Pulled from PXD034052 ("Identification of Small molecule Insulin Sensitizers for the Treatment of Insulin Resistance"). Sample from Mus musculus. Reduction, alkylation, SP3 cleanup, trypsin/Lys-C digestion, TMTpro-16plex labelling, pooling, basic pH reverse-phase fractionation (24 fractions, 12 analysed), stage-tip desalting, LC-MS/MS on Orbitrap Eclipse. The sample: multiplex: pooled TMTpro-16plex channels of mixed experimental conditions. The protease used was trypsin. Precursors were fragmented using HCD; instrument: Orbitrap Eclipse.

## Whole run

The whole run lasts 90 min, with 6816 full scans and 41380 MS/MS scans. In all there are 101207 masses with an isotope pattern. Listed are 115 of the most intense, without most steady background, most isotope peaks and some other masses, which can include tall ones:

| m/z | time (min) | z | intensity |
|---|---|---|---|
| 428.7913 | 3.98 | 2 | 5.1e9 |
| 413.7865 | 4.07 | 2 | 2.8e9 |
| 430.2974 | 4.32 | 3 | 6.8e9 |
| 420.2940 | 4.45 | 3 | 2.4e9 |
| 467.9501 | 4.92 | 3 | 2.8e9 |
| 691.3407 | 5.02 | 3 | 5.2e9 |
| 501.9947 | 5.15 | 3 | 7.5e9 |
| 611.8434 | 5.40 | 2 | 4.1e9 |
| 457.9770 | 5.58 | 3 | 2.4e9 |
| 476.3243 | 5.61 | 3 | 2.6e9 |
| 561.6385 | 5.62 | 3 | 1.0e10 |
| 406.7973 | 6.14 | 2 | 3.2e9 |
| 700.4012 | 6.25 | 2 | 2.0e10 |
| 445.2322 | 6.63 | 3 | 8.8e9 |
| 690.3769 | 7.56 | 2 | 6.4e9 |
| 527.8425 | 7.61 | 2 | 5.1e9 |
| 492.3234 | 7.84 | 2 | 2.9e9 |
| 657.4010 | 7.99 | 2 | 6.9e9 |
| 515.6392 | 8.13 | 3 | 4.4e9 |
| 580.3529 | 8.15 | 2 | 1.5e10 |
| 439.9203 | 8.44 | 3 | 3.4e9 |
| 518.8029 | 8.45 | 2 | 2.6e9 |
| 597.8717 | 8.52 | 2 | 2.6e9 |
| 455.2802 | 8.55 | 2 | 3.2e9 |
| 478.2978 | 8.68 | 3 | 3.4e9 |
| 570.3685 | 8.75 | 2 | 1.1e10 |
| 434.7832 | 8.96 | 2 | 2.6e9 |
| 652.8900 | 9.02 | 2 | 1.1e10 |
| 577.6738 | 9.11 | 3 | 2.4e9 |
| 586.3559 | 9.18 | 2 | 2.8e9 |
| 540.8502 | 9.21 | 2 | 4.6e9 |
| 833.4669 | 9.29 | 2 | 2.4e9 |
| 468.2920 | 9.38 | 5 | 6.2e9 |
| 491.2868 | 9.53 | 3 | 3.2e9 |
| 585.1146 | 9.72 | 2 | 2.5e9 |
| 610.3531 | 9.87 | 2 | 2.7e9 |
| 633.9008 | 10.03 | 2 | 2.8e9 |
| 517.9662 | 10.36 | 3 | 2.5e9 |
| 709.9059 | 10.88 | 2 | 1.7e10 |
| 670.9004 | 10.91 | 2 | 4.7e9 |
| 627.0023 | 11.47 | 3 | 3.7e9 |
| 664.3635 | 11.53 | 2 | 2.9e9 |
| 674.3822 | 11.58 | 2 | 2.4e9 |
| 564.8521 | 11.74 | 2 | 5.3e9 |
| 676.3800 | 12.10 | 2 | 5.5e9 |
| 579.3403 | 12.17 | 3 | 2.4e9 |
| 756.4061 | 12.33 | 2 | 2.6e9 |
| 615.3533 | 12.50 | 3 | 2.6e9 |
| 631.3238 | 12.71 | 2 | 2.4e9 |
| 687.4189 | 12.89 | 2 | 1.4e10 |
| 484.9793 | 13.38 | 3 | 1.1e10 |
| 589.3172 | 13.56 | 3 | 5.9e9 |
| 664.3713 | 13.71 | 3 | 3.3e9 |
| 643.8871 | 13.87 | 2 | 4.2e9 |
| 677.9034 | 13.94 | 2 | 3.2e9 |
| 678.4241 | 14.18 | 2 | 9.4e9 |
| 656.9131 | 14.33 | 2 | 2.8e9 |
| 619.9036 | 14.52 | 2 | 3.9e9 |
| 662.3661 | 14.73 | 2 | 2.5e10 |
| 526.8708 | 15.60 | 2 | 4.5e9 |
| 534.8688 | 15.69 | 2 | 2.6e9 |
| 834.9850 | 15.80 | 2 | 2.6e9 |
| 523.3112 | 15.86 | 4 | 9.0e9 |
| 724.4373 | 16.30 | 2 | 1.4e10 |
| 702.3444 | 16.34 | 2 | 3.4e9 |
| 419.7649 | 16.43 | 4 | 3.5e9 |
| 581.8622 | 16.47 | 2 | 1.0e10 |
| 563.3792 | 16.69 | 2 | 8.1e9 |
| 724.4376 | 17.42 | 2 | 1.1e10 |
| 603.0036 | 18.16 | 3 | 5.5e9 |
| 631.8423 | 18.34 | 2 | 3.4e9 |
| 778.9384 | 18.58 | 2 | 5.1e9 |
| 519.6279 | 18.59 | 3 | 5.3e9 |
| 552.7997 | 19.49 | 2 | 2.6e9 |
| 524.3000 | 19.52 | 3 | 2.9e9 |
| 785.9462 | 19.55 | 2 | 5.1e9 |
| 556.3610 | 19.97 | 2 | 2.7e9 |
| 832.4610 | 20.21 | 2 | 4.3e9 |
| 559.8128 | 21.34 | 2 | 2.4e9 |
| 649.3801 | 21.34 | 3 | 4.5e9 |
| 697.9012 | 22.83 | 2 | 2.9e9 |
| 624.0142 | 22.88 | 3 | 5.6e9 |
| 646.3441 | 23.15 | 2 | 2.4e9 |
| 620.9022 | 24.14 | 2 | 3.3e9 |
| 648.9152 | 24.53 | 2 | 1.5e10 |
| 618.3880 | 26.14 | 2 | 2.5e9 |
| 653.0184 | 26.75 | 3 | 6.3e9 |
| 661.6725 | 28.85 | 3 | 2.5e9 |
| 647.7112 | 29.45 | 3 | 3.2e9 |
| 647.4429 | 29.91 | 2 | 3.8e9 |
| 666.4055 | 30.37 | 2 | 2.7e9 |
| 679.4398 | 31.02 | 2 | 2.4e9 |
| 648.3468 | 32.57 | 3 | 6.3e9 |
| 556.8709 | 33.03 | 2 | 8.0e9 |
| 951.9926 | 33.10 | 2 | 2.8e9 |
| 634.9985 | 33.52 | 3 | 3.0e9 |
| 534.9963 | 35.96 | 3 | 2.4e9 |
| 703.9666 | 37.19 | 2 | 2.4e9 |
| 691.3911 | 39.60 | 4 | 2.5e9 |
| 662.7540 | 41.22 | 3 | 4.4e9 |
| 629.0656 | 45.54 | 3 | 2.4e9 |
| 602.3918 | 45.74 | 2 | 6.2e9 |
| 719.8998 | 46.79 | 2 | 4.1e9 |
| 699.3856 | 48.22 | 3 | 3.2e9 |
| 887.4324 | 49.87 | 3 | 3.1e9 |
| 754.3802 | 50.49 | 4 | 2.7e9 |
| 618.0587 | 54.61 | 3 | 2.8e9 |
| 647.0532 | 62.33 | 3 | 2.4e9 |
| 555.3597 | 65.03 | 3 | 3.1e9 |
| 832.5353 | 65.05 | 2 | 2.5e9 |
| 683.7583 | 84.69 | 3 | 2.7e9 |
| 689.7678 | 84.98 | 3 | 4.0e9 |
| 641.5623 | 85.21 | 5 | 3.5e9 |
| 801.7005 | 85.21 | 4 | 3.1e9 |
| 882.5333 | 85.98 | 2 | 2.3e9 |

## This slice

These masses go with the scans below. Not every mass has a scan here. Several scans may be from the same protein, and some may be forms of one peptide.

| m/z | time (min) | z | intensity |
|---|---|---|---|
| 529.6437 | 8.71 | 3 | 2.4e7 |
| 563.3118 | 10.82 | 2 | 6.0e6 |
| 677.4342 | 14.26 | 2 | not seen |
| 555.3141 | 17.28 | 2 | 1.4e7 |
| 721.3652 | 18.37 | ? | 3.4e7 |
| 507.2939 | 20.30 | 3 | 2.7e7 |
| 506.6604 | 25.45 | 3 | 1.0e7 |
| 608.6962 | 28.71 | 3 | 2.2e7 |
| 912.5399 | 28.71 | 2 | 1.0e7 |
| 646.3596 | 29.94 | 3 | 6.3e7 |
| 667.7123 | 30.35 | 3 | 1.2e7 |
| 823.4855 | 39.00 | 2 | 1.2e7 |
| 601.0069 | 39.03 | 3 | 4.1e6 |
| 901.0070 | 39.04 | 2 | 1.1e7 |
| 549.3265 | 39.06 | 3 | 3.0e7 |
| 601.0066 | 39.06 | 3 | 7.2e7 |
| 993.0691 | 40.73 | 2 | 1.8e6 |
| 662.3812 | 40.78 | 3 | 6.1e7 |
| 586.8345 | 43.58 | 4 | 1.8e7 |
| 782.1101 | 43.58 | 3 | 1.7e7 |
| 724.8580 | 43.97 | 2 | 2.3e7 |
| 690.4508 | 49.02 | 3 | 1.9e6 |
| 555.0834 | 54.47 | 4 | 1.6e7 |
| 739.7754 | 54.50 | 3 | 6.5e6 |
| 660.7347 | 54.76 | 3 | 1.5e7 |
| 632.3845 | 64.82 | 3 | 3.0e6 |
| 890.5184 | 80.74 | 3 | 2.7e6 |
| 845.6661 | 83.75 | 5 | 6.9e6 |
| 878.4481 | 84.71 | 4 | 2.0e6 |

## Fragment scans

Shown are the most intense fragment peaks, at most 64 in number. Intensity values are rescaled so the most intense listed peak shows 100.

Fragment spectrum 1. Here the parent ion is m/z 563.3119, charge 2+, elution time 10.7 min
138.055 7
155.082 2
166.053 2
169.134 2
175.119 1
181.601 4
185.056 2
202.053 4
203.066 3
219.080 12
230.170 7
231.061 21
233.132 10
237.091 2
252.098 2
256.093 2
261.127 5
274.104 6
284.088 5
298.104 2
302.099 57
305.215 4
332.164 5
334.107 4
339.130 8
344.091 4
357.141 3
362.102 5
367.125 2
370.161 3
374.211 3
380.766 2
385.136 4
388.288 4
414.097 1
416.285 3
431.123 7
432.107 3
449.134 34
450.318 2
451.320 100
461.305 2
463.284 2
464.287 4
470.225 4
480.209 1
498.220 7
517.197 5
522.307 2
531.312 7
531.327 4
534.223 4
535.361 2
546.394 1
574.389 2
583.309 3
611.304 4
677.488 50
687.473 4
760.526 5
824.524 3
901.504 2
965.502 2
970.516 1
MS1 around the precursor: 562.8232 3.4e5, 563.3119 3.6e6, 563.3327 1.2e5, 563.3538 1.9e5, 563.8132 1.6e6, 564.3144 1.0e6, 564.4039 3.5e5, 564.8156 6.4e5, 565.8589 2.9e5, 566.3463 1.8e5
Best hit: DDAM[+15.9949]LLK[+304.2071], probability 90%
From: 60 kDa heat shock protein, mitochondrial (Hspd1, P63038) (or a close relative)
Labelled peaks: a2 = 203.066; int(AM[+15.9949]) = 219.080; b2 = 231.061; int(M[+15.9949]L-CO) = 233.132; int(M[+15.9949]L) = 261.127; a3 = 274.104; b3-H2O = 284.088; b3 = 302.099; cleaved tag = 305.215; int(AM[+15.9949]L) = 332.164; int(DAM[+15.9949]) = 334.107; int(M[+15.9949]LL) = 374.211; b4-CH4SO = 385.136; b4-H2O = 431.123; b4 = 449.134; y1 = 451.320; b5-CH4SO = 498.220; prec-CH4SO++ = 531.312; y2-H2O = 546.394; b6-CH4SO = 611.304; y3 = 677.488; y4-CH4SO = 760.526; y4 = 824.524

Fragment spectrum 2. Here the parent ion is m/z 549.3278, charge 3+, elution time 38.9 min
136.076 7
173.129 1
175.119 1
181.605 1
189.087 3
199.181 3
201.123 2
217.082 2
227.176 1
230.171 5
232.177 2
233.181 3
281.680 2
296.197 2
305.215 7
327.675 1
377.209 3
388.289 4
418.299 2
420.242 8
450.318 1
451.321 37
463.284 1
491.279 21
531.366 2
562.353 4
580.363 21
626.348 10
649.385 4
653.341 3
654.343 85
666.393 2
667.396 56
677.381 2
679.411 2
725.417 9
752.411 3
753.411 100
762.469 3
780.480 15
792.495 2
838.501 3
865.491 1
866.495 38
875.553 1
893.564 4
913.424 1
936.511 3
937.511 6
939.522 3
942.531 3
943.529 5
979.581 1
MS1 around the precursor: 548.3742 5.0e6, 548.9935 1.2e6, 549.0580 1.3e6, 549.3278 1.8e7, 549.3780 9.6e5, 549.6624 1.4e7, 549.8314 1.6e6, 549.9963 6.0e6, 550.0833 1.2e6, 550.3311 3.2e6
Best hit: [+304.2071]-DAYVLLSEK[+304.2071], probability 99%
From: 60 kDa heat shock protein, mitochondrial (Hspd1, P63038)
Labelled peaks: immonium Y = 136.076; int(LS-CO) = 173.129; int(SE-CO) = 189.087; int(LL-CO) = 199.181; int(LS) = 201.123; int(SE) = 217.082; int(LL) = 227.176; y2-H2O++ = 281.680; cleaved tag = 305.215; b1 = 420.242; y1 = 451.321; a2 = 463.284; b2 = 491.279; y2-H2O = 562.353; y2 = 580.363; a3 = 626.348; y3-H2O = 649.385; b3 = 654.343; y3 = 667.396; a4 = 725.417; b4 = 753.411; y4-H2O = 762.469; y4 = 780.480; a5 = 838.501; b5 = 866.495; y5-H2O = 875.553; y5 = 893.564; b6 = 979.581

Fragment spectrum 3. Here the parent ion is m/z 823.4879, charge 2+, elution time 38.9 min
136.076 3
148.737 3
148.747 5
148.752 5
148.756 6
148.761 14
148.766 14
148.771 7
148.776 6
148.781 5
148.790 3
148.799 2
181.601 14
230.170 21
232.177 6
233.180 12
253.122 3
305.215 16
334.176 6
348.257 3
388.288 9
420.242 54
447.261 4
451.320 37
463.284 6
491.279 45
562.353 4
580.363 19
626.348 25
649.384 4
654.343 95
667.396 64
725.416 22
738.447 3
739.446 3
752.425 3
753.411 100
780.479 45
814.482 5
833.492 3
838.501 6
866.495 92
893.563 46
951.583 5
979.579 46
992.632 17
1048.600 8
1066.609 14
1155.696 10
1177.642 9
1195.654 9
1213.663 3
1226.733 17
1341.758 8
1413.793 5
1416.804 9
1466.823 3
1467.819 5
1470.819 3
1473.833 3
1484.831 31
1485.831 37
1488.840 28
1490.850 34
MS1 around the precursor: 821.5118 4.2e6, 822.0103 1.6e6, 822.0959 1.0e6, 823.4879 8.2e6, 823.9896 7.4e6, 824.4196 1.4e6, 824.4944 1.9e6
The same neutral mass as scan 2, in a different charge state and at about the same time. Shared peaks include scan 2's b4, b5, b6, y1, y2, y3, y4 and y5.
Best hit: [+304.2071]-DAYVLLSEK[+304.2071], probability 99%
From: 60 kDa heat shock protein, mitochondrial (Hspd1, P63038)
Labelled peaks: immonium Y = 136.076; cleaved tag = 305.215; int(AYV) = 334.176; b1 = 420.242; int(AYVL) = 447.261; y1 = 451.320; a2 = 463.284; b2 = 491.279; y2-H2O = 562.353; y2 = 580.363; a3 = 626.348; y3-H2O = 649.384; b3 = 654.343; y3 = 667.396; a4 = 725.416; b4 = 753.411; y4 = 780.479; prec-H2O++ = 814.482; a5 = 838.501; b5 = 866.495; y5 = 893.563; a6 = 951.583; b6 = 979.579; y6 = 992.632; b7-H2O = 1048.600; b7 = 1066.609; y7 = 1155.696; b8-H2O = 1177.642; b8 = 1195.654; y8 = 1226.733

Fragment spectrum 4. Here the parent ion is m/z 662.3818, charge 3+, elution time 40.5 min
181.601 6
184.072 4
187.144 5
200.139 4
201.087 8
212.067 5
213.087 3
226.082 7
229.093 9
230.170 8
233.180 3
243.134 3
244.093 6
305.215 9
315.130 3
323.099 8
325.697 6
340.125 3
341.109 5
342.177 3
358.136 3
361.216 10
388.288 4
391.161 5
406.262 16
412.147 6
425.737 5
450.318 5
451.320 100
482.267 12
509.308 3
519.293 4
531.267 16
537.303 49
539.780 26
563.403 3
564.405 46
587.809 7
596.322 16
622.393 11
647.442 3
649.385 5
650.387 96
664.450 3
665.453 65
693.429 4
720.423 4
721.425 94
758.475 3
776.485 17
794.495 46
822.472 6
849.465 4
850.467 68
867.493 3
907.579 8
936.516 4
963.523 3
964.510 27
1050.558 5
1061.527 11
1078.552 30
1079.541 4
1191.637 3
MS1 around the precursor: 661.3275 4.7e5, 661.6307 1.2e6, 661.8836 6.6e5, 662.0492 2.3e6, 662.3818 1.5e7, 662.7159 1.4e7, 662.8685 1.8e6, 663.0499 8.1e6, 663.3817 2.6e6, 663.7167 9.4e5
Best hit: [+304.2071]-TMLAENNLETLK[+304.2071], probability 99%
From: Caspase-8 (Casp8, O89110)
Labelled peaks: int(AE) = 201.087; int(EN-H2O) = 226.082; int(NN) = 229.093; int(LE) = 243.134; int(EN) = 244.093; cleaved tag = 305.215; int(AEN) = 315.130; int(ENN-H2O) = 340.125; int(NNL) = 342.177; int(ENN) = 358.136; b1 = 406.262; y1 = 451.320; a2 = 509.308; b2-H2O = 519.293; b2 = 537.303; y2 = 564.405; a3 = 622.393; y3-H2O = 647.442; b3 = 650.387; y3 = 665.453; a4 = 693.429; b4 = 721.425; y4-H2O = 776.485; y4 = 794.495; a5 = 822.472; b5 = 850.467; y5 = 907.579; a6 = 936.516; b6 = 964.510; a7 = 1050.558; b7-NH3 = 1061.527; b7 = 1078.552; b8 = 1191.637

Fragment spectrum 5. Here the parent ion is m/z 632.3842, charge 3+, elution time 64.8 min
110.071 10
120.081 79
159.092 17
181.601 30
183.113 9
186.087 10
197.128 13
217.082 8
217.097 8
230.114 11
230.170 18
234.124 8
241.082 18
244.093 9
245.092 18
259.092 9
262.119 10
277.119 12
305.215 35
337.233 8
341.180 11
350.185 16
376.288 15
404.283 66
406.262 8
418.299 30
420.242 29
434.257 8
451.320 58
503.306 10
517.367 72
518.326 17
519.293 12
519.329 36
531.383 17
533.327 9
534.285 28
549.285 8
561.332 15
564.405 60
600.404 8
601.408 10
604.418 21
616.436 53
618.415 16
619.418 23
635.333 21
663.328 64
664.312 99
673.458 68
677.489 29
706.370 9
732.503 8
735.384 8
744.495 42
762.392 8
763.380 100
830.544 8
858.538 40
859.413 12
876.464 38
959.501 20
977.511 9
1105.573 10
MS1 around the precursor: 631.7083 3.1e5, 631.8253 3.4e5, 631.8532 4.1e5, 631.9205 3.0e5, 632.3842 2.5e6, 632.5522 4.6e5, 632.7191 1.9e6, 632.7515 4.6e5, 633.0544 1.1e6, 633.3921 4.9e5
Best hit: [+304.2071]-EDDVLTQIILK[+304.2071], probability 99%
From: Kynurenine formamidase (Afmid, Q8K4H1)
Labelled peaks: cleaved tag = 305.215; a1 = 406.262; b1 = 434.257; y1 = 451.320; b2 = 549.285; y2 = 564.405; b3 = 664.312; y3 = 677.489; a4 = 735.384; b4 = 763.380; b5 = 876.464; b6-H2O = 959.501; b6 = 977.511; b7 = 1105.573

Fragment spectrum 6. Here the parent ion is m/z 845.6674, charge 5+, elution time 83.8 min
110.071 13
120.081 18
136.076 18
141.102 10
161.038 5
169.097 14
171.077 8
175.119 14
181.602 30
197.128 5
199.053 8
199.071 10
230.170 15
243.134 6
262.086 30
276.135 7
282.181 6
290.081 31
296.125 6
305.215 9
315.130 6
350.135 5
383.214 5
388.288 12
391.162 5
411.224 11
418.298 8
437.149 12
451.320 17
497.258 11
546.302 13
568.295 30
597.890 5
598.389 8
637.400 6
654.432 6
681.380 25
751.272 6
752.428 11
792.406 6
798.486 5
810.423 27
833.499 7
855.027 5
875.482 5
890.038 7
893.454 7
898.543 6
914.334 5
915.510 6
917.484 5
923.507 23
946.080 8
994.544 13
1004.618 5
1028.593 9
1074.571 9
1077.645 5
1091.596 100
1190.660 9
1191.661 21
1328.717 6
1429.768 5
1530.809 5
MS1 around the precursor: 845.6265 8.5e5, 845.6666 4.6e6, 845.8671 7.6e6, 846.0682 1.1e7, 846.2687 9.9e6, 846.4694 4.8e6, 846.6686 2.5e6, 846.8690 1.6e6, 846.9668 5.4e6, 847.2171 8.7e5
Best hit: C[+57.0215]EFQDAYVLLSEK[+304.2071]K[+304.2071]ISSVQSIVPALEIANAHR, probability 90%
From: 60 kDa heat shock protein, mitochondrial (Hspd1, P63038)
Labelled peaks: immonium H = 110.071; immonium F = 120.081; immonium Y = 136.076; int(PA-CO) = 141.102; int(PA) = 169.097; y1 = 175.119; int(VP) = 197.128; int(LE) = 243.134; a2 = 262.086; y5-NH3++ = 276.135; int(PAL) = 282.181; b2 = 290.081; cleaved tag = 305.215; int(QDA) = 315.130; int(DAY) = 350.135; y3 = 383.214; int(FQD) = 391.162; int(PALE) = 411.224; b3 = 437.149; y4 = 497.258; y10++ = 546.302; y5 = 568.295; y6 = 681.380; b6 = 751.272; y7-H2O = 792.406; y7 = 810.423; b7 = 914.334; y8 = 923.507; y9 = 994.544; y10-NH3 = 1074.571; y10 = 1091.596; y11 = 1190.660

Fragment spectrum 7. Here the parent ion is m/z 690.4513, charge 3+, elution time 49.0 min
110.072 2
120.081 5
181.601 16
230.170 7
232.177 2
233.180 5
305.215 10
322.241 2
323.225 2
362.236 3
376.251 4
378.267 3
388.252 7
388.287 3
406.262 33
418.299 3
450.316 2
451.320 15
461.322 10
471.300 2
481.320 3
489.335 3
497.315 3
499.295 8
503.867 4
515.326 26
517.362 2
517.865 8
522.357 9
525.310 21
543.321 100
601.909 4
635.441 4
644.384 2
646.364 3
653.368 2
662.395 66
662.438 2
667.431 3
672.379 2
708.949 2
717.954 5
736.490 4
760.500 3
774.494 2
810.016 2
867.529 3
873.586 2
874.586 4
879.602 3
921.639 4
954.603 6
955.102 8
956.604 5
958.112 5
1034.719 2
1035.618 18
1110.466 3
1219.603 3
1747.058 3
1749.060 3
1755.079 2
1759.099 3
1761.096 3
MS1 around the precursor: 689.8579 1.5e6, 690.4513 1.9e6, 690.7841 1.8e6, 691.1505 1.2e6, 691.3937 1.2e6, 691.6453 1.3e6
Best hit: [+304.2071]-ALK[+304.2071]IPAMTIAK[+304.2071], probability 99%
From: 60 kDa heat shock protein, mitochondrial (Hspd1, P63038)
Labelled peaks: cleaved tag = 305.215; b1 = 376.251; y1 = 451.320; b3++ = 461.322; b2 = 489.335; b4++ = 517.865; y2 = 522.357; b6++ = 601.909; y3 = 635.441; b7++ = 667.431; b8-H2O++ = 708.949; b8++ = 717.954; y4 = 736.490; b9++ = 774.494; b10++ = 810.016; y5 = 867.529; b3 = 921.639; b4 = 1034.719; y7 = 1035.618

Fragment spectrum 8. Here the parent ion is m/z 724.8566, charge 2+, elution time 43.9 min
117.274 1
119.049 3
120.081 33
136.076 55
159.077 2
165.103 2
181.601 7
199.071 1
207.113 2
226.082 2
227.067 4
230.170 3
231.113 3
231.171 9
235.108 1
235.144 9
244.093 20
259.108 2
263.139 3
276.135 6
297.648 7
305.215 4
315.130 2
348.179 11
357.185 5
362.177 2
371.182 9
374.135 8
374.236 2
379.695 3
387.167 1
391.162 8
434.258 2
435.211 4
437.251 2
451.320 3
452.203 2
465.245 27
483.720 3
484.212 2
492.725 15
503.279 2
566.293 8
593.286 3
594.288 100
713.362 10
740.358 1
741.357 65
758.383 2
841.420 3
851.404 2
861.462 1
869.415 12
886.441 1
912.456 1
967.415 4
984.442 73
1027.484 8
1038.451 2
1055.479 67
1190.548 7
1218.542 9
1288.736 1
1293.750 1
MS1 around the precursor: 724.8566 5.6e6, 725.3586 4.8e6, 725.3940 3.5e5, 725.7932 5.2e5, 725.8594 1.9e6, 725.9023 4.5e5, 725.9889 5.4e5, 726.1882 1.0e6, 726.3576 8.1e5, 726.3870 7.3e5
Best hit: [+304.2071]-C[+57.0215]EFQDAYVL, probability 99%
From: 60 kDa heat shock protein, mitochondrial (Hspd1, P63038)
Labelled peaks: immonium F = 120.081; immonium Y = 136.076; int(AY-CO) = 207.113; y2 = 231.171; int(AY) = 235.108; int(YV-CO) = 235.144; int(QD) = 244.093; int(YV) = 263.139; int(FQ) = 276.135; cleaved tag = 305.215; int(QDA) = 315.130; int(FQD) = 391.162; a1 = 437.251; b1 = 465.245; a2 = 566.293; b2 = 594.288; a3 = 713.362; b3 = 741.357; a4 = 841.420; b4-H2O = 851.404; b4 = 869.415; b5-NH3 = 967.415; b5 = 984.442; a6 = 1027.484; b6-NH3 = 1038.451; b6 = 1055.479; a7 = 1190.548; b7 = 1218.542

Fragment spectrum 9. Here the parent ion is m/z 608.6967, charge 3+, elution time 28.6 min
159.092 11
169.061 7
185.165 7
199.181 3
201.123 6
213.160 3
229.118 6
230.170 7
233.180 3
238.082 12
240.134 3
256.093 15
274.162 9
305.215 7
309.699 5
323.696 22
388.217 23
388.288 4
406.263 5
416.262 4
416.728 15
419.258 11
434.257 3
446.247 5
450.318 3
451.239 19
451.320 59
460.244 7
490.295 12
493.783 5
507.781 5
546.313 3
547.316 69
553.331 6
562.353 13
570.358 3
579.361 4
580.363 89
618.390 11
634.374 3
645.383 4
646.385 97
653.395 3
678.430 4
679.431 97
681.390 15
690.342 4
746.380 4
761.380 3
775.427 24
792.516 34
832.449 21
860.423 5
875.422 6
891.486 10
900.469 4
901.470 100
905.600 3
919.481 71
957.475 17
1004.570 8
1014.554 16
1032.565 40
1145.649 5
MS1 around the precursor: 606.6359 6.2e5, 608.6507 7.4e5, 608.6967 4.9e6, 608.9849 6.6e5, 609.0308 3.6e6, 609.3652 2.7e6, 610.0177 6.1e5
Best hit: [+304.2071]-NAGVEGSLIVEK[+304.2071], probability 99%
From: 60 kDa heat shock protein, mitochondrial (Hspd1, P63038)
Labelled peaks: int(IV-CO) = 185.165; int(SL) = 201.123; int(IV) = 213.160; int(VE) = 229.118; cleaved tag = 305.215; b1 = 419.258; y1 = 451.320; b2 = 490.295; b3 = 547.316; y2-H2O = 562.353; y2 = 580.363; a4 = 618.390; b4 = 646.385; y3 = 679.431; b5 = 775.427; y4 = 792.516; b6 = 832.449; a7 = 891.486; b7-H2O = 901.470; y5 = 905.600; b7 = 919.481; a8 = 1004.570; b8-H2O = 1014.554; b8 = 1032.565; b9 = 1145.649

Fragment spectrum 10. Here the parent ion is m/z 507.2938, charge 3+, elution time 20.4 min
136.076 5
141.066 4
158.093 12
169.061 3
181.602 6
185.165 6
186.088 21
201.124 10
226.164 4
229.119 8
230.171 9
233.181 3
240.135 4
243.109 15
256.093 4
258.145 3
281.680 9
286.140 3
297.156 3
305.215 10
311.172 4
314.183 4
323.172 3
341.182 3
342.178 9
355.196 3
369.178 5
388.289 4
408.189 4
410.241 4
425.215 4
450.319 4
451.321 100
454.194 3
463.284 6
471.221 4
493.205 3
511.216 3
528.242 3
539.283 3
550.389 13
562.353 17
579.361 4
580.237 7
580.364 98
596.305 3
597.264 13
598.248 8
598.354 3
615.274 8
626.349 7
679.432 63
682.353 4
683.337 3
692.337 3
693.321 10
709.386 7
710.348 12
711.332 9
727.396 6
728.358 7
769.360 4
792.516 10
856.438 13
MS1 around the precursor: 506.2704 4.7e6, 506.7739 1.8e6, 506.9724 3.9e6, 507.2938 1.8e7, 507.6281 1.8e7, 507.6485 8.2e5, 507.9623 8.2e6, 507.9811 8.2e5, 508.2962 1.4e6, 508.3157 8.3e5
Against scan 9, the neutral mass is about 304.21 Da lighter. Recurring here: scan 9's y1, y2, y3 and y4. Moved by the same mass: that scan's b2 to 186.088, b3 to 243.109, b4 to 342.178, b5 to 471.221, b6 to 528.242.
Best hit: NAGVEGSLIVEK[+304.2071], probability 99%
From: 60 kDa heat shock protein, mitochondrial (Hspd1, P63038)
Labelled peaks: a2 = 158.093; b2-NH3 = 169.061; b2 = 186.088; int(SL) = 201.124; y1++ = 226.164; int(VE) = 229.119; int(GSL-H2O) = 240.135; b3 = 243.109; int(GSL) = 258.145; y2-H2O++ = 281.680; int(GVE) = 286.140; cleaved tag = 305.215; a4 = 314.183; b4 = 342.178; y1 = 451.321; b5-NH3 = 454.194; b5 = 471.221; b6-NH3 = 511.216; b6 = 528.242; y2-H2O = 562.353; y2 = 580.364; b7-H2O = 597.264; b7-NH3 = 598.248; b7 = 615.274; y3 = 679.432; b8-H2O = 710.348; b8-NH3 = 711.332; b8 = 728.358; y4 = 792.516

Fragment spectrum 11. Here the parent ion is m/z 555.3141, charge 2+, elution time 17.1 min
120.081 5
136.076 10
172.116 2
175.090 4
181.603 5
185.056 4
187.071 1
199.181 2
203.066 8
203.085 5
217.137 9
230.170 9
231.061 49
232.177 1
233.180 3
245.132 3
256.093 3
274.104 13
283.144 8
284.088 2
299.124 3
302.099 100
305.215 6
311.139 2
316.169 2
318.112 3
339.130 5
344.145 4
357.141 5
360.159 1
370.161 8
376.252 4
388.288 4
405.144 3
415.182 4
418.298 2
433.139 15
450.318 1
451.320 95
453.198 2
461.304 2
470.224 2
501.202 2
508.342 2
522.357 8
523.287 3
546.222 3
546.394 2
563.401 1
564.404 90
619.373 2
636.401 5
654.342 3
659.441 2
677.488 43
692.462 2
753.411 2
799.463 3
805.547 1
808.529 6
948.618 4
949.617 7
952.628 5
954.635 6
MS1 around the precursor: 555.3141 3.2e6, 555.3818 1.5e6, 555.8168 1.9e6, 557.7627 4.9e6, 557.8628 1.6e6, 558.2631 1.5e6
Compared with scan 1, the neutral mass is about 16.00 Da lighter. The peaks in common include scan 1's b2, b3, y1 and y3. Moved by the same mass: scan 1's b4 to 433.139, y4 to 808.529.
Best hit: DDAMLLK[+304.2071], probability 95%
From: 60 kDa heat shock protein, mitochondrial (Hspd1, P63038) (or a close relative)
Labelled peaks: int(AM-CO) = 175.090; int(DA) = 187.071; a2 = 203.066; int(AM) = 203.085; int(ML-CO) = 217.137; b2 = 231.061; int(ML) = 245.132; a3 = 274.104; b3-H2O = 284.088; b3 = 302.099; cleaved tag = 305.215; int(AML) = 316.169; int(DAM) = 318.112; a4 = 405.144; b4 = 433.139; y1 = 451.320; b5 = 546.222; y2-H2O = 546.394; y2 = 564.404; y3 = 677.488; y4 = 808.529

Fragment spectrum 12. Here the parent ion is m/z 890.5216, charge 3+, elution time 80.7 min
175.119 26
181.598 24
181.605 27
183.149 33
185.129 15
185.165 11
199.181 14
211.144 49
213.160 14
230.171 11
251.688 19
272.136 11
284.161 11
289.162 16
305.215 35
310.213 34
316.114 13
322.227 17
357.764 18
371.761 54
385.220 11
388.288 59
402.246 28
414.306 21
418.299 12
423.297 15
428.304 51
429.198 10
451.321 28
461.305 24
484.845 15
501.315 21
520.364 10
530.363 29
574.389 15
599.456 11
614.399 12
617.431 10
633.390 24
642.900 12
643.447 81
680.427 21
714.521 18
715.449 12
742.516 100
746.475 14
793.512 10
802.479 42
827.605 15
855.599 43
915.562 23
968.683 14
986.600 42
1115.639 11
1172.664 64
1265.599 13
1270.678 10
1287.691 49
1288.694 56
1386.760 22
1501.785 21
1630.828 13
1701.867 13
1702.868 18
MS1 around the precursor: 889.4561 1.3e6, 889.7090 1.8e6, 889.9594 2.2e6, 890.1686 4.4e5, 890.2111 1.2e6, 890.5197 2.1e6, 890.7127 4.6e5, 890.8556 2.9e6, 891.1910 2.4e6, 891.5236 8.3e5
Best hit: [+304.2071]-KPLVIIAEDVDGEALSTLVLNR, probability 80%; K[+304.2071]PLVIIAEDVDGEALSTLVLNR, probability 20%
Positional isomers that this scan does not fully resolve.
From: 60 kDa heat shock protein, mitochondrial (Hspd1, P63038)
Labelled peaks for the leading candidate: y1 = 175.119; int(PL-CO) = 183.149; int(IA) = 185.129; int(LV-CO) = 185.165; int(PL) = 211.144; int(LV) = 213.160; y2-NH3 = 272.136; y2 = 289.162; cleaved tag = 305.215; int(PLV) = 310.213; int(AED) = 316.114; b3++ = 322.227; b4++ = 371.761; y3-NH3 = 385.220; y3 = 402.246; int(PLVI) = 423.297; b5++ = 428.304; int(IAED) = 429.198; b6++ = 484.845; y4 = 501.315; b7++ = 520.364; b2 = 530.363; y5 = 614.399; b9-H2O++ = 633.390; b3 = 643.447; a4 = 714.521; y6 = 715.449; b4 = 742.516; y7 = 802.479; a5 = 827.605; b5 = 855.599; y8 = 915.562; b6 = 968.683; y9 = 986.600; y10 = 1115.639; y11 = 1172.664; y12 = 1287.691; y12 isotope = 1288.694; y13 = 1386.760; y14 = 1501.785; y15 = 1630.828; y16 = 1701.867; y16 isotope = 1702.868

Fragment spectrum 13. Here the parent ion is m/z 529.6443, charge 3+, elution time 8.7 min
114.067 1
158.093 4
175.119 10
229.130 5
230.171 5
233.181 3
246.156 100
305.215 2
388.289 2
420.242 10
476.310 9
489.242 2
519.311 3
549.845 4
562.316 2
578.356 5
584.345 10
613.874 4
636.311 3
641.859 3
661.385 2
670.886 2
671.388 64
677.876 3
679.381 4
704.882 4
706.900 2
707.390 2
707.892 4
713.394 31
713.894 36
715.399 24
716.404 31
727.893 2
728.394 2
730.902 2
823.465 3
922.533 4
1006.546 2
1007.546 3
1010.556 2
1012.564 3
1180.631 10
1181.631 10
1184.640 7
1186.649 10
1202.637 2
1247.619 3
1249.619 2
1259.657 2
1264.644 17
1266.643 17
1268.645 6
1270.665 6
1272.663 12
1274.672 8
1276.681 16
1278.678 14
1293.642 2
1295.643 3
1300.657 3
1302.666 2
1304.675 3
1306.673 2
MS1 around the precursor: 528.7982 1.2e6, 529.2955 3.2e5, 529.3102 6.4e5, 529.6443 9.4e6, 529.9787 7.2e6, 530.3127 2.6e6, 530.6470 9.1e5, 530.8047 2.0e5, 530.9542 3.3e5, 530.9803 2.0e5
Best hit: [+304.2071]-DVK[+304.2071]FGADAR, probability 99%
From: 60 kDa heat shock protein, mitochondrial (Hspd1, P63038)
Labelled peaks: y1-NH3 = 158.093; y1 = 175.119; y2-NH3 = 229.130; y2 = 246.156; cleaved tag = 305.215; b1 = 420.242; b3++ = 476.310; y5 = 489.242; b2 = 519.311; b4++ = 549.845; b5++ = 578.356; y8++ = 584.345; b6++ = 613.874; y6 = 636.311; b7++ = 671.388; b8++ = 706.900

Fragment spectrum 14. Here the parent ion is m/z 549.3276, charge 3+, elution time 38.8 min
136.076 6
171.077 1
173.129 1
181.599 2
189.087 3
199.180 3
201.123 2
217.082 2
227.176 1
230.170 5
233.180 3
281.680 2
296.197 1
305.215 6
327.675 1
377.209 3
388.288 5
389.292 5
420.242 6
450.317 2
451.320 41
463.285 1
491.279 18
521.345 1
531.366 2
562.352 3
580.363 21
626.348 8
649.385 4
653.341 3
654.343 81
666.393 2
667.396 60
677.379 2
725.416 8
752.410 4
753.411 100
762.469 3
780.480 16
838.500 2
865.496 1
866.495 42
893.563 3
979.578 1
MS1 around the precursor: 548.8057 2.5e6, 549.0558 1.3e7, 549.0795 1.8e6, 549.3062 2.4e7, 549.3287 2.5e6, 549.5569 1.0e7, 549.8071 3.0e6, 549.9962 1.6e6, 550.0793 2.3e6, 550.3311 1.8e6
Same neutral mass as scan 3, in a different charge state and at about the same time. Recurring here: that scan's b4, b5, b6, y1, y2, y3, y4 and y5.
Best hit: [+304.2071]-DAYVLLSEK[+304.2071], probability 99%
From: 60 kDa heat shock protein, mitochondrial (Hspd1, P63038)
Labelled peaks: immonium Y = 136.076; int(LS-CO) = 173.129; int(SE-CO) = 189.087; int(LL-CO) = 199.180; int(LS) = 201.123; int(SE) = 217.082; int(LL) = 227.176; y2-H2O++ = 281.680; cleaved tag = 305.215; b1 = 420.242; y1 = 451.320; a2 = 463.285; b2 = 491.279; y2-H2O = 562.352; y2 = 580.363; a3 = 626.348; y3-H2O = 649.385; b3 = 654.343; y3 = 667.396; a4 = 725.416; b4 = 753.411; y4-H2O = 762.469; y4 = 780.480; a5 = 838.500; b5 = 866.495; y5 = 893.563; b6 = 979.578

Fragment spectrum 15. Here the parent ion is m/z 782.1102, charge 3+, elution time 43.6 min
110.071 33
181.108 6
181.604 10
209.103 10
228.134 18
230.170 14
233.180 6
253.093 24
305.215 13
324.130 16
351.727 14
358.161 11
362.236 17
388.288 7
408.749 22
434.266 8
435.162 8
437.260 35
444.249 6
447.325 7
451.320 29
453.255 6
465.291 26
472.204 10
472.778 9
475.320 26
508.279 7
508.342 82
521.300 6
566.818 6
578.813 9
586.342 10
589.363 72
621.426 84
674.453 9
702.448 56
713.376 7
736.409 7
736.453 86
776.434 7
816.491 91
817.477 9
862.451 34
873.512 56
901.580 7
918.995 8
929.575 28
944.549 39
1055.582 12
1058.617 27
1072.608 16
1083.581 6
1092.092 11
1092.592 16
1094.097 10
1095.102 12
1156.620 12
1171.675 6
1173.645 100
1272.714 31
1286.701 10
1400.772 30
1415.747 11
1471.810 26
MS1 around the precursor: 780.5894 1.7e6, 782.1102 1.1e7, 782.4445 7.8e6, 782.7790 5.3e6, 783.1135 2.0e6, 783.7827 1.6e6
Best hit: [+304.2071]-GLNLNLEDVQAHDLGK[+304.2071], probability 99%
From: 60 kDa heat shock protein, mitochondrial (Hspd1, P63038)
Labelled peaks: immonium H = 110.071; int(AH-CO) = 181.108; int(AH) = 209.103; int(LN) = 228.134; int(HD) = 253.093; cleaved tag = 305.215; int(AHD) = 324.130; int(LED) = 358.161; b1 = 362.236; y5++ = 437.260; a2 = 447.325; y1 = 451.320; int(NLED) = 472.204; y6++ = 472.778; b2 = 475.320; y2 = 508.342; y8++ = 586.342; b3 = 589.363; y3 = 621.426; a4 = 674.453; b4 = 702.448; y4 = 736.453; prec-NH3+++ = 776.434; b5 = 816.491; b13++ = 862.451; y5 = 873.512; a6 = 901.580; b14++ = 918.995; b6 = 929.575; y6 = 944.549; y7-NH3 = 1055.582; b7 = 1058.617; y7 = 1072.608; b8-NH3 = 1156.620; y8 = 1171.675; b8 = 1173.645; b9 = 1272.714; y9 = 1286.701; b10 = 1400.772; y10 = 1415.747; b11 = 1471.810

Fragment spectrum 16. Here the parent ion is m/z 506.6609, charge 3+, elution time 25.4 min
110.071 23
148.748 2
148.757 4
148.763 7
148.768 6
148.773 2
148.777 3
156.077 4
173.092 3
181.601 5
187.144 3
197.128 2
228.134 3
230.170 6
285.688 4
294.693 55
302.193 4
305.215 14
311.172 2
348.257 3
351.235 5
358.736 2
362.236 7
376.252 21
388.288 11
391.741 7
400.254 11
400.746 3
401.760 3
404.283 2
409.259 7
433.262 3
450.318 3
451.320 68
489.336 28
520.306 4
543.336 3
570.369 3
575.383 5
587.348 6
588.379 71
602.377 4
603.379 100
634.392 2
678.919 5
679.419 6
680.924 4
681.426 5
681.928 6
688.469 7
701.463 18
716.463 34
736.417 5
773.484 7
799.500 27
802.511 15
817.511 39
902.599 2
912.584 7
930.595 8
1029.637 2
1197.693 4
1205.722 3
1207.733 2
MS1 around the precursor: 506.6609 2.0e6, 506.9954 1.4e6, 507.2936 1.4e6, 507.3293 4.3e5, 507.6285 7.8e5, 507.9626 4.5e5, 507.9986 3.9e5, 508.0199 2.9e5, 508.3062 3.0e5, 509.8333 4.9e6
Best hit: [+304.2071]-ALNITIHK[+304.2071], probability 99%
From: Protein CLEC16A (Clec16a, Q80U30)
Labelled peaks: immonium H = 110.071; int(LN) = 228.134; y2++ = 294.693; cleaved tag = 305.215; a1 = 348.257; y3++ = 351.235; b1 = 376.252; y4++ = 401.760; y1 = 451.320; b2 = 489.336; y2-H2O = 570.369; a3 = 575.383; y2 = 588.379; b3 = 603.379; a4 = 688.469; y3 = 701.463; b4 = 716.463; b5-H2O = 799.500; y4 = 802.511; b5 = 817.511; a6 = 902.599; b6-H2O = 912.584; b6 = 930.595; y6 = 1029.637

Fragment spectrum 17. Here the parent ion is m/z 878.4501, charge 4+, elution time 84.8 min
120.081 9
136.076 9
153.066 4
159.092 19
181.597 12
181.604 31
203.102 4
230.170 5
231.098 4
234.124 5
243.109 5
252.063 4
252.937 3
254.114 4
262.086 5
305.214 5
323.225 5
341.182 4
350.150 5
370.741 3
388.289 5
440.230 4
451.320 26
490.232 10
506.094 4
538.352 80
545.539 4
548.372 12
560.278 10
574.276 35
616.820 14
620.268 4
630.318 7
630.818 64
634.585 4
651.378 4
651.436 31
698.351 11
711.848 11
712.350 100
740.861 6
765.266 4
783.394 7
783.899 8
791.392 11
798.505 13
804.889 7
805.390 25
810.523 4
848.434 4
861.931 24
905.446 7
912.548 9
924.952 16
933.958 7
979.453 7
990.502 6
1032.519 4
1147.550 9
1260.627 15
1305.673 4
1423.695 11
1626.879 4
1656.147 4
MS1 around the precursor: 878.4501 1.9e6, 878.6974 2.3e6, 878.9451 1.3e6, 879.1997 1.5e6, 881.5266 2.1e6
Best hit: no confident match

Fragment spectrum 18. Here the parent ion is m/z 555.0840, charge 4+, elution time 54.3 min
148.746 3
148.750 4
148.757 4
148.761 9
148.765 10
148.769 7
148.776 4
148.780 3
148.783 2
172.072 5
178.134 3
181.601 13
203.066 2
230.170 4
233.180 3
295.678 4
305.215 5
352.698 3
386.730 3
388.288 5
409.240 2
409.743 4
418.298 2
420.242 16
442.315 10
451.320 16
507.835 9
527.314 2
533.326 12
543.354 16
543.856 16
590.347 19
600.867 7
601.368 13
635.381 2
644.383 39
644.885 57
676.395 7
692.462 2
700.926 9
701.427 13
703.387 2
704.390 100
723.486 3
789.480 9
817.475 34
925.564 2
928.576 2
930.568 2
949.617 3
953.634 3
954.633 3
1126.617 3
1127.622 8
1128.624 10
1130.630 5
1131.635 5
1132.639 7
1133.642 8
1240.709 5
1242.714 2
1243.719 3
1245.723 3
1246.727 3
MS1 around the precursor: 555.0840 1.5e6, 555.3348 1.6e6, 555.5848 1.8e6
Best hit: [+304.2071]-DIGNIISDAMK[+304.2071]K[+304.2071], probability 99%
From: 60 kDa heat shock protein, mitochondrial (Hspd1, P63038)
Labelled peaks: int(GN) = 172.072; int(SD) = 203.066; cleaved tag = 305.215; b1 = 420.242; y2++ = 442.315; y1 = 451.320; y3++ = 507.835; b2 = 533.326; y4++ = 543.354; y4++ isotope = 543.856; b3 = 590.347; y5++ = 600.867; y6-H2O++ = 635.381; y6++ = 644.383; y6++ isotope = 644.885; a4 = 676.395; y7++ = 700.926; y7++ isotope = 701.427; b4 = 704.390; a5 = 789.480; b5 = 817.475

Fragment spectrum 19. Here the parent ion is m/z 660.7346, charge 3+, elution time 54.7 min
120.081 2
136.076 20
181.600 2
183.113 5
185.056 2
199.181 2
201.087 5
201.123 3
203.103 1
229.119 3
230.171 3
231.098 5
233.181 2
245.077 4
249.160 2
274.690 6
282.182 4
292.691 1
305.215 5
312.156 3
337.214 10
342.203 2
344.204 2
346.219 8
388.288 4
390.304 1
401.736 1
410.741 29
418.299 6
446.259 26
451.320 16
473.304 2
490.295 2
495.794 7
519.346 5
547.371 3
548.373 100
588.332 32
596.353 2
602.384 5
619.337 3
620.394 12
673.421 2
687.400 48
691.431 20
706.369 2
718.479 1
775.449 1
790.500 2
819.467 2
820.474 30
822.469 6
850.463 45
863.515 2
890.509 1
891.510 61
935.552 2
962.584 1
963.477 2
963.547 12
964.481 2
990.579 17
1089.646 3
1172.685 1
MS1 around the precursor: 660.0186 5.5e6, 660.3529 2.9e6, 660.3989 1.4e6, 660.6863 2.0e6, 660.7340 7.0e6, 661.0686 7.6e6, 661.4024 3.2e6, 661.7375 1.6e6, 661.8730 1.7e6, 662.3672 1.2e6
Best hit: [+304.2071]-LTTAEAVVTEIPK[+304.2071], probability 99%
From: 60 kDa heat shock protein, mitochondrial (Hspd1, P63038)
Labelled peaks: int(VT-H2O) = 183.113; int(AE) = 201.087; int(VT) = 201.123; int(TT) = 203.103; int(TE) = 231.098; y2++ = 274.690; cleaved tag = 305.215; a1 = 390.304; b1 = 418.299; y1 = 451.320; b2 = 519.346; y2 = 548.373; b3-H2O = 602.384; b3 = 620.394; b4-H2O = 673.421; b4 = 691.431; y4 = 790.500; b5 = 820.474; a6 = 863.515; b6 = 891.510; a7 = 962.584; b7 = 990.579; b8 = 1089.646; b9-H2O = 1172.685

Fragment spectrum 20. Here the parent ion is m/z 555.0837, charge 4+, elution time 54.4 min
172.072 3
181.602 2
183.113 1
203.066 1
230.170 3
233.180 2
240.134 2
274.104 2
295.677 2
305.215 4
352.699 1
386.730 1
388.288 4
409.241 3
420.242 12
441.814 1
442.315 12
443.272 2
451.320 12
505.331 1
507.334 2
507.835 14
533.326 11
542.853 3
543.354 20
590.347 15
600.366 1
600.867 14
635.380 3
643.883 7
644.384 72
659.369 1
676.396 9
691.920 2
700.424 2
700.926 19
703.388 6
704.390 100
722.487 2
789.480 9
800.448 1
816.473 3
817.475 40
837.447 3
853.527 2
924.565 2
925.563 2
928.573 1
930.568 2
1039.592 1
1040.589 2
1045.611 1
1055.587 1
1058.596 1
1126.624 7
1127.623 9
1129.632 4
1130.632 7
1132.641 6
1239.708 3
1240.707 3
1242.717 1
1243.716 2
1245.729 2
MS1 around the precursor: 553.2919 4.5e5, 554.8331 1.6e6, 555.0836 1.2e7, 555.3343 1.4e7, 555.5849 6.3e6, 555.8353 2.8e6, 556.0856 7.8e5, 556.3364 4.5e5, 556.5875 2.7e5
Same precursor as scan 18 and at about the same time. Shared peaks include scan 18's b5, y1, y2++, y3++, y4++, y5++, y6++ and y7++.
Best hit: [+304.2071]-DIGNIISDAMK[+304.2071]K[+304.2071], probability 99%
From: 60 kDa heat shock protein, mitochondrial (Hspd1, P63038)
Labelled peaks: int(GN) = 172.072; int(SD) = 203.066; int(SDA) = 274.104; cleaved tag = 305.215; b1 = 420.242; y2++ = 442.315; y1 = 451.320; a2 = 505.331; y3++ = 507.835; b2 = 533.326; y4++ = 543.354; b3 = 590.347; y5++ = 600.867; y6-H2O++ = 635.380; y6++ = 644.384; a4 = 676.396; y7-H2O++ = 691.920; y7++ = 700.926; b4 = 704.390; a5 = 789.480; b5-NH3 = 800.448; b5 = 817.475

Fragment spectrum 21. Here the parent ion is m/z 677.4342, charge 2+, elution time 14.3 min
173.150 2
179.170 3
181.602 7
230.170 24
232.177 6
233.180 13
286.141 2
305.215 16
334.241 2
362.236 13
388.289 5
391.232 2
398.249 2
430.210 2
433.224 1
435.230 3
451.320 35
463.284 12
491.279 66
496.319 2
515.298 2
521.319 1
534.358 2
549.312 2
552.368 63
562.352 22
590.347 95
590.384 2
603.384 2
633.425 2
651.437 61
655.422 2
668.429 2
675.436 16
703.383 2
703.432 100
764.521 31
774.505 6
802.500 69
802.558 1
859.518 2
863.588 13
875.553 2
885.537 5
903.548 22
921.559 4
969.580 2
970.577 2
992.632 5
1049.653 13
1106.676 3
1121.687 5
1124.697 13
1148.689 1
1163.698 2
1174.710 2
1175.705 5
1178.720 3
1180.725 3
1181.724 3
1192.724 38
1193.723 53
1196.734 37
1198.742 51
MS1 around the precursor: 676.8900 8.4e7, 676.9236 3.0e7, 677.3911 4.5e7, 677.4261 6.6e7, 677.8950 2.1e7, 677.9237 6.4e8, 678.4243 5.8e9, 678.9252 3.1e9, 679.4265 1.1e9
Best hit: [+304.2071]-GEVIVTK[+304.2071], probability 99%
From: 60 kDa heat shock protein, mitochondrial (Hspd1, P63038)
Labelled peaks: cleaved tag = 305.215; a1 = 334.241; b1 = 362.236; y1 = 451.320; a2 = 463.284; b2 = 491.279; y2-H2O = 534.358; y2 = 552.368; a3 = 562.352; b3 = 590.347; y3-H2O = 633.425; y3 = 651.437; prec-H2O++ = 668.429; a4 = 675.436; b4 = 703.432; y4 = 764.521; a5 = 774.505; b5 = 802.500; y5 = 863.588; a6 = 875.553; b6-H2O = 885.537; b6 = 903.548; y6 = 992.632

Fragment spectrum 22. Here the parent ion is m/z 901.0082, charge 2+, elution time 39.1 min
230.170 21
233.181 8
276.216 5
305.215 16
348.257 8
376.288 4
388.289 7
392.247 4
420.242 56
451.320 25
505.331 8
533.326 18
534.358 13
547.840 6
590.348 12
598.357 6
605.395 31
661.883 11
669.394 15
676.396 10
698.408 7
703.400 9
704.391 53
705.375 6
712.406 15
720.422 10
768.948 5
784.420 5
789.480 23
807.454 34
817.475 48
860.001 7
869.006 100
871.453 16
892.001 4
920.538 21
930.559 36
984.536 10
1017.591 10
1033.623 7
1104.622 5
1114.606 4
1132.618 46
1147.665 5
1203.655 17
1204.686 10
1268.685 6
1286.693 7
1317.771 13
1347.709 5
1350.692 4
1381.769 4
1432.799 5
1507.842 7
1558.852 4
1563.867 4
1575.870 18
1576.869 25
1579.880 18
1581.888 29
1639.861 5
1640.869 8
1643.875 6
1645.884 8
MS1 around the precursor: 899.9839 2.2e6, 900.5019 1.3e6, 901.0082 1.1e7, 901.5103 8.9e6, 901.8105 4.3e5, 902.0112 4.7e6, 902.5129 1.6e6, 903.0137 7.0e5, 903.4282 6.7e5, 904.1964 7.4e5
Relative to scan 20, this peptide measures about 416.30 Da lighter. Recurring here: that scan's b1, b2, b3, b4, b5 and y1.
Best hit: [+304.2071]-DIGNIISDAM[+15.9949]K[+304.2071], probability 99%
From: 60 kDa heat shock protein, mitochondrial (Hspd1, P63038)
Labelled peaks: cleaved tag = 305.215; a1 = 392.247; b1 = 420.242; y1 = 451.320; a2 = 505.331; b2 = 533.326; y2-CH4SO = 534.358; b3 = 590.348; y2 = 598.357; y3-CH4SO = 605.395; y3 = 669.394; a4 = 676.396; b4 = 704.391; y4-CH4SO = 720.422; y4 = 784.420; a5 = 789.480; y5-CH4SO = 807.454; b5 = 817.475; prec-CH4SO++ = 869.006; y5 = 871.453; prec-H2O++ = 892.001; y6-CH4SO = 920.538; b6 = 930.559; y6 = 984.536; b7 = 1017.591; y7-CH4SO = 1033.623; a8 = 1104.622; b8-H2O = 1114.606; b8 = 1132.618; y8-CH4SO = 1147.665; b9 = 1203.655; y9-CH4SO = 1204.686; y9 = 1268.685; b10-CH4SO = 1286.693; y10-CH4SO = 1317.771; b10 = 1350.692; y10 = 1381.769

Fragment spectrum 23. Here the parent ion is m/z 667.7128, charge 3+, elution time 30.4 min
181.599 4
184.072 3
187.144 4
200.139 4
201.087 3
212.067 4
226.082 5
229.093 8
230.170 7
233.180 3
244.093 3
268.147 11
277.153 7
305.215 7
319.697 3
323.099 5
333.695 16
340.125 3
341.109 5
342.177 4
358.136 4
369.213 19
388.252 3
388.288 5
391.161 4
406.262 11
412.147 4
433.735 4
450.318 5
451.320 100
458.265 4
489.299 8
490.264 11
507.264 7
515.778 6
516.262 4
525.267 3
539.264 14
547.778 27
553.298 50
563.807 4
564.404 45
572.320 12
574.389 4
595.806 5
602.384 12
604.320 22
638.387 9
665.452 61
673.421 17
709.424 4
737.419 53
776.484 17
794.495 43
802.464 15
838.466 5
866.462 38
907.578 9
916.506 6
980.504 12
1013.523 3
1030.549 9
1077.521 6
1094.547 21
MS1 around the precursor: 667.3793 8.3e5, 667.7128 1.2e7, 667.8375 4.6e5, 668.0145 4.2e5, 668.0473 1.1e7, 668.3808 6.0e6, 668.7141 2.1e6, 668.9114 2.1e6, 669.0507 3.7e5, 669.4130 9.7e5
Compared with scan 4, this peptide measures about 15.99 Da heavier. The peaks in common include scan 4's b1, y1, y2, y3, y4 and y5. Shifted by that mass: that scan's b2 to 553.298, b4 to 737.419, b5 to 866.462, b6 to 980.504, b7 to 1094.547.
Best hit: [+304.2071]-TM[+15.9949]LAENNLETLK[+304.2071], probability 99%
From: Caspase-8 (Casp8, O89110)
Labelled peaks: int(AE) = 201.087; int(EN-H2O) = 226.082; int(NN) = 229.093; int(EN) = 244.093; cleaved tag = 305.215; int(ENN-H2O) = 340.125; int(NNL) = 342.177; int(ENN) = 358.136; b1 = 406.262; y1 = 451.320; b2-CH4SO = 489.299; b2 = 553.298; y2 = 564.404; b3-CH4SO = 602.384; a3 = 638.387; y3 = 665.452; b4-CH4SO = 673.421; a4 = 709.424; b4 = 737.419; y4-H2O = 776.484; y4 = 794.495; b5-CH4SO = 802.464; a5 = 838.466; b5 = 866.462; y5 = 907.578; b6-CH4SO = 916.506; b6 = 980.504; b7-CH4SO = 1030.549; b7-NH3 = 1077.521; b7 = 1094.547

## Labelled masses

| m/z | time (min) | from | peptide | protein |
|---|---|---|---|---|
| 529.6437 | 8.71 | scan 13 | [+304.2071]-DVK[+304.2071]FGADAR | Hspd1 |
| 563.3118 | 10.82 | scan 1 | DDAM[+15.9949]LLK[+304.2071] | Hspd1 (or a close relative) |
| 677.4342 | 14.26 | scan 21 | [+304.2071]-GEVIVTK[+304.2071] | Hspd1 |
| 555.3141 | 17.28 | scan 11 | DDAMLLK[+304.2071] | Hspd1 (or a close relative) |
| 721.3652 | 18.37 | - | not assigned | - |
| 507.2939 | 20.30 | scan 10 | NAGVEGSLIVEK[+304.2071] | Hspd1 |
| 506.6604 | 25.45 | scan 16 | [+304.2071]-ALNITIHK[+304.2071] | Clec16a |
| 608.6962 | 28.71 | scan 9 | [+304.2071]-NAGVEGSLIVEK[+304.2071] | Hspd1 |
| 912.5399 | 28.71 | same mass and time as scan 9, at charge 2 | [+304.2071]-NAGVEGSLIVEK[+304.2071] | Hspd1 |
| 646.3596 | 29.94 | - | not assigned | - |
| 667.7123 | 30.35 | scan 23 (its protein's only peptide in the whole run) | [+304.2071]-TM[+15.9949]LAENNLETLK[+304.2071] | Casp8 (rests on one peptide) |
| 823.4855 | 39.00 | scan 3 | [+304.2071]-DAYVLLSEK[+304.2071] | Hspd1 |
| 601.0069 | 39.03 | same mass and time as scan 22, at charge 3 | [+304.2071]-DIGNIISDAM[+15.9949]K[+304.2071] | Hspd1 |
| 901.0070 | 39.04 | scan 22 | [+304.2071]-DIGNIISDAM[+15.9949]K[+304.2071] | Hspd1 |
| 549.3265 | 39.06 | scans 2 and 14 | [+304.2071]-DAYVLLSEK[+304.2071] | Hspd1 |
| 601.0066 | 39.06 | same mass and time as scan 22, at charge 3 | [+304.2071]-DIGNIISDAM[+15.9949]K[+304.2071] | Hspd1 |
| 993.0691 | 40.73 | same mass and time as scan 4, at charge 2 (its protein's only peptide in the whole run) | [+304.2071]-TMLAENNLETLK[+304.2071] | Casp8 (rests on one peptide) |
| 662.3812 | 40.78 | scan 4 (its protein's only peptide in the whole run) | [+304.2071]-TMLAENNLETLK[+304.2071] | Casp8 (rests on one peptide) |
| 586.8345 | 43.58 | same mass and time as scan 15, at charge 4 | [+304.2071]-GLNLNLEDVQAHDLGK[+304.2071] | Hspd1 |
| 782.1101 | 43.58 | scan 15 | [+304.2071]-GLNLNLEDVQAHDLGK[+304.2071] | Hspd1 |
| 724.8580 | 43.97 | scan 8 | [+304.2071]-C[+57.0215]EFQDAYVL | Hspd1 |
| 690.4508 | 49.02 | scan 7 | [+304.2071]-ALK[+304.2071]IPAMTIAK[+304.2071] | Hspd1 |
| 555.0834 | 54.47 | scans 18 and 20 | [+304.2071]-DIGNIISDAMK[+304.2071]K[+304.2071] | Hspd1 |
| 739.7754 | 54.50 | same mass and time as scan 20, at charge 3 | [+304.2071]-DIGNIISDAMK[+304.2071]K[+304.2071] | Hspd1 |
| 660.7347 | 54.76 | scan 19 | [+304.2071]-LTTAEAVVTEIPK[+304.2071] | Hspd1 |
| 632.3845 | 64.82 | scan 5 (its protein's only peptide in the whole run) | [+304.2071]-EDDVLTQIILK[+304.2071] | Afmid (rests on one peptide) |
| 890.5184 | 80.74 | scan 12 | [+304.2071]-KPLVIIAEDVDGEALSTLVLNR (site uncertain) | Hspd1 |
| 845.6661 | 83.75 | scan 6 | C[+57.0215]EFQDAYVLLSEK[+304.2071]K[+304.2071]ISSVQSIVPALEIANAHR | Hspd1 |
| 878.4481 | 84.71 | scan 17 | not assigned | - |

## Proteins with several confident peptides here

- Scans 1, 2, 3, 6, 7, 8, 9, 10, 11, 12, 13, 14, 15, 18, 19, 20, 21 and 22: 13 peptides of 60 kDa heat shock protein, mitochondrial (Hspd1, P63038). These scans cover residues 29-37, 181-192, 237-290, 329-344, 346-359, 471-493 and 539-551 of its 573 residues. 1 of the peptides could also come from a close relative.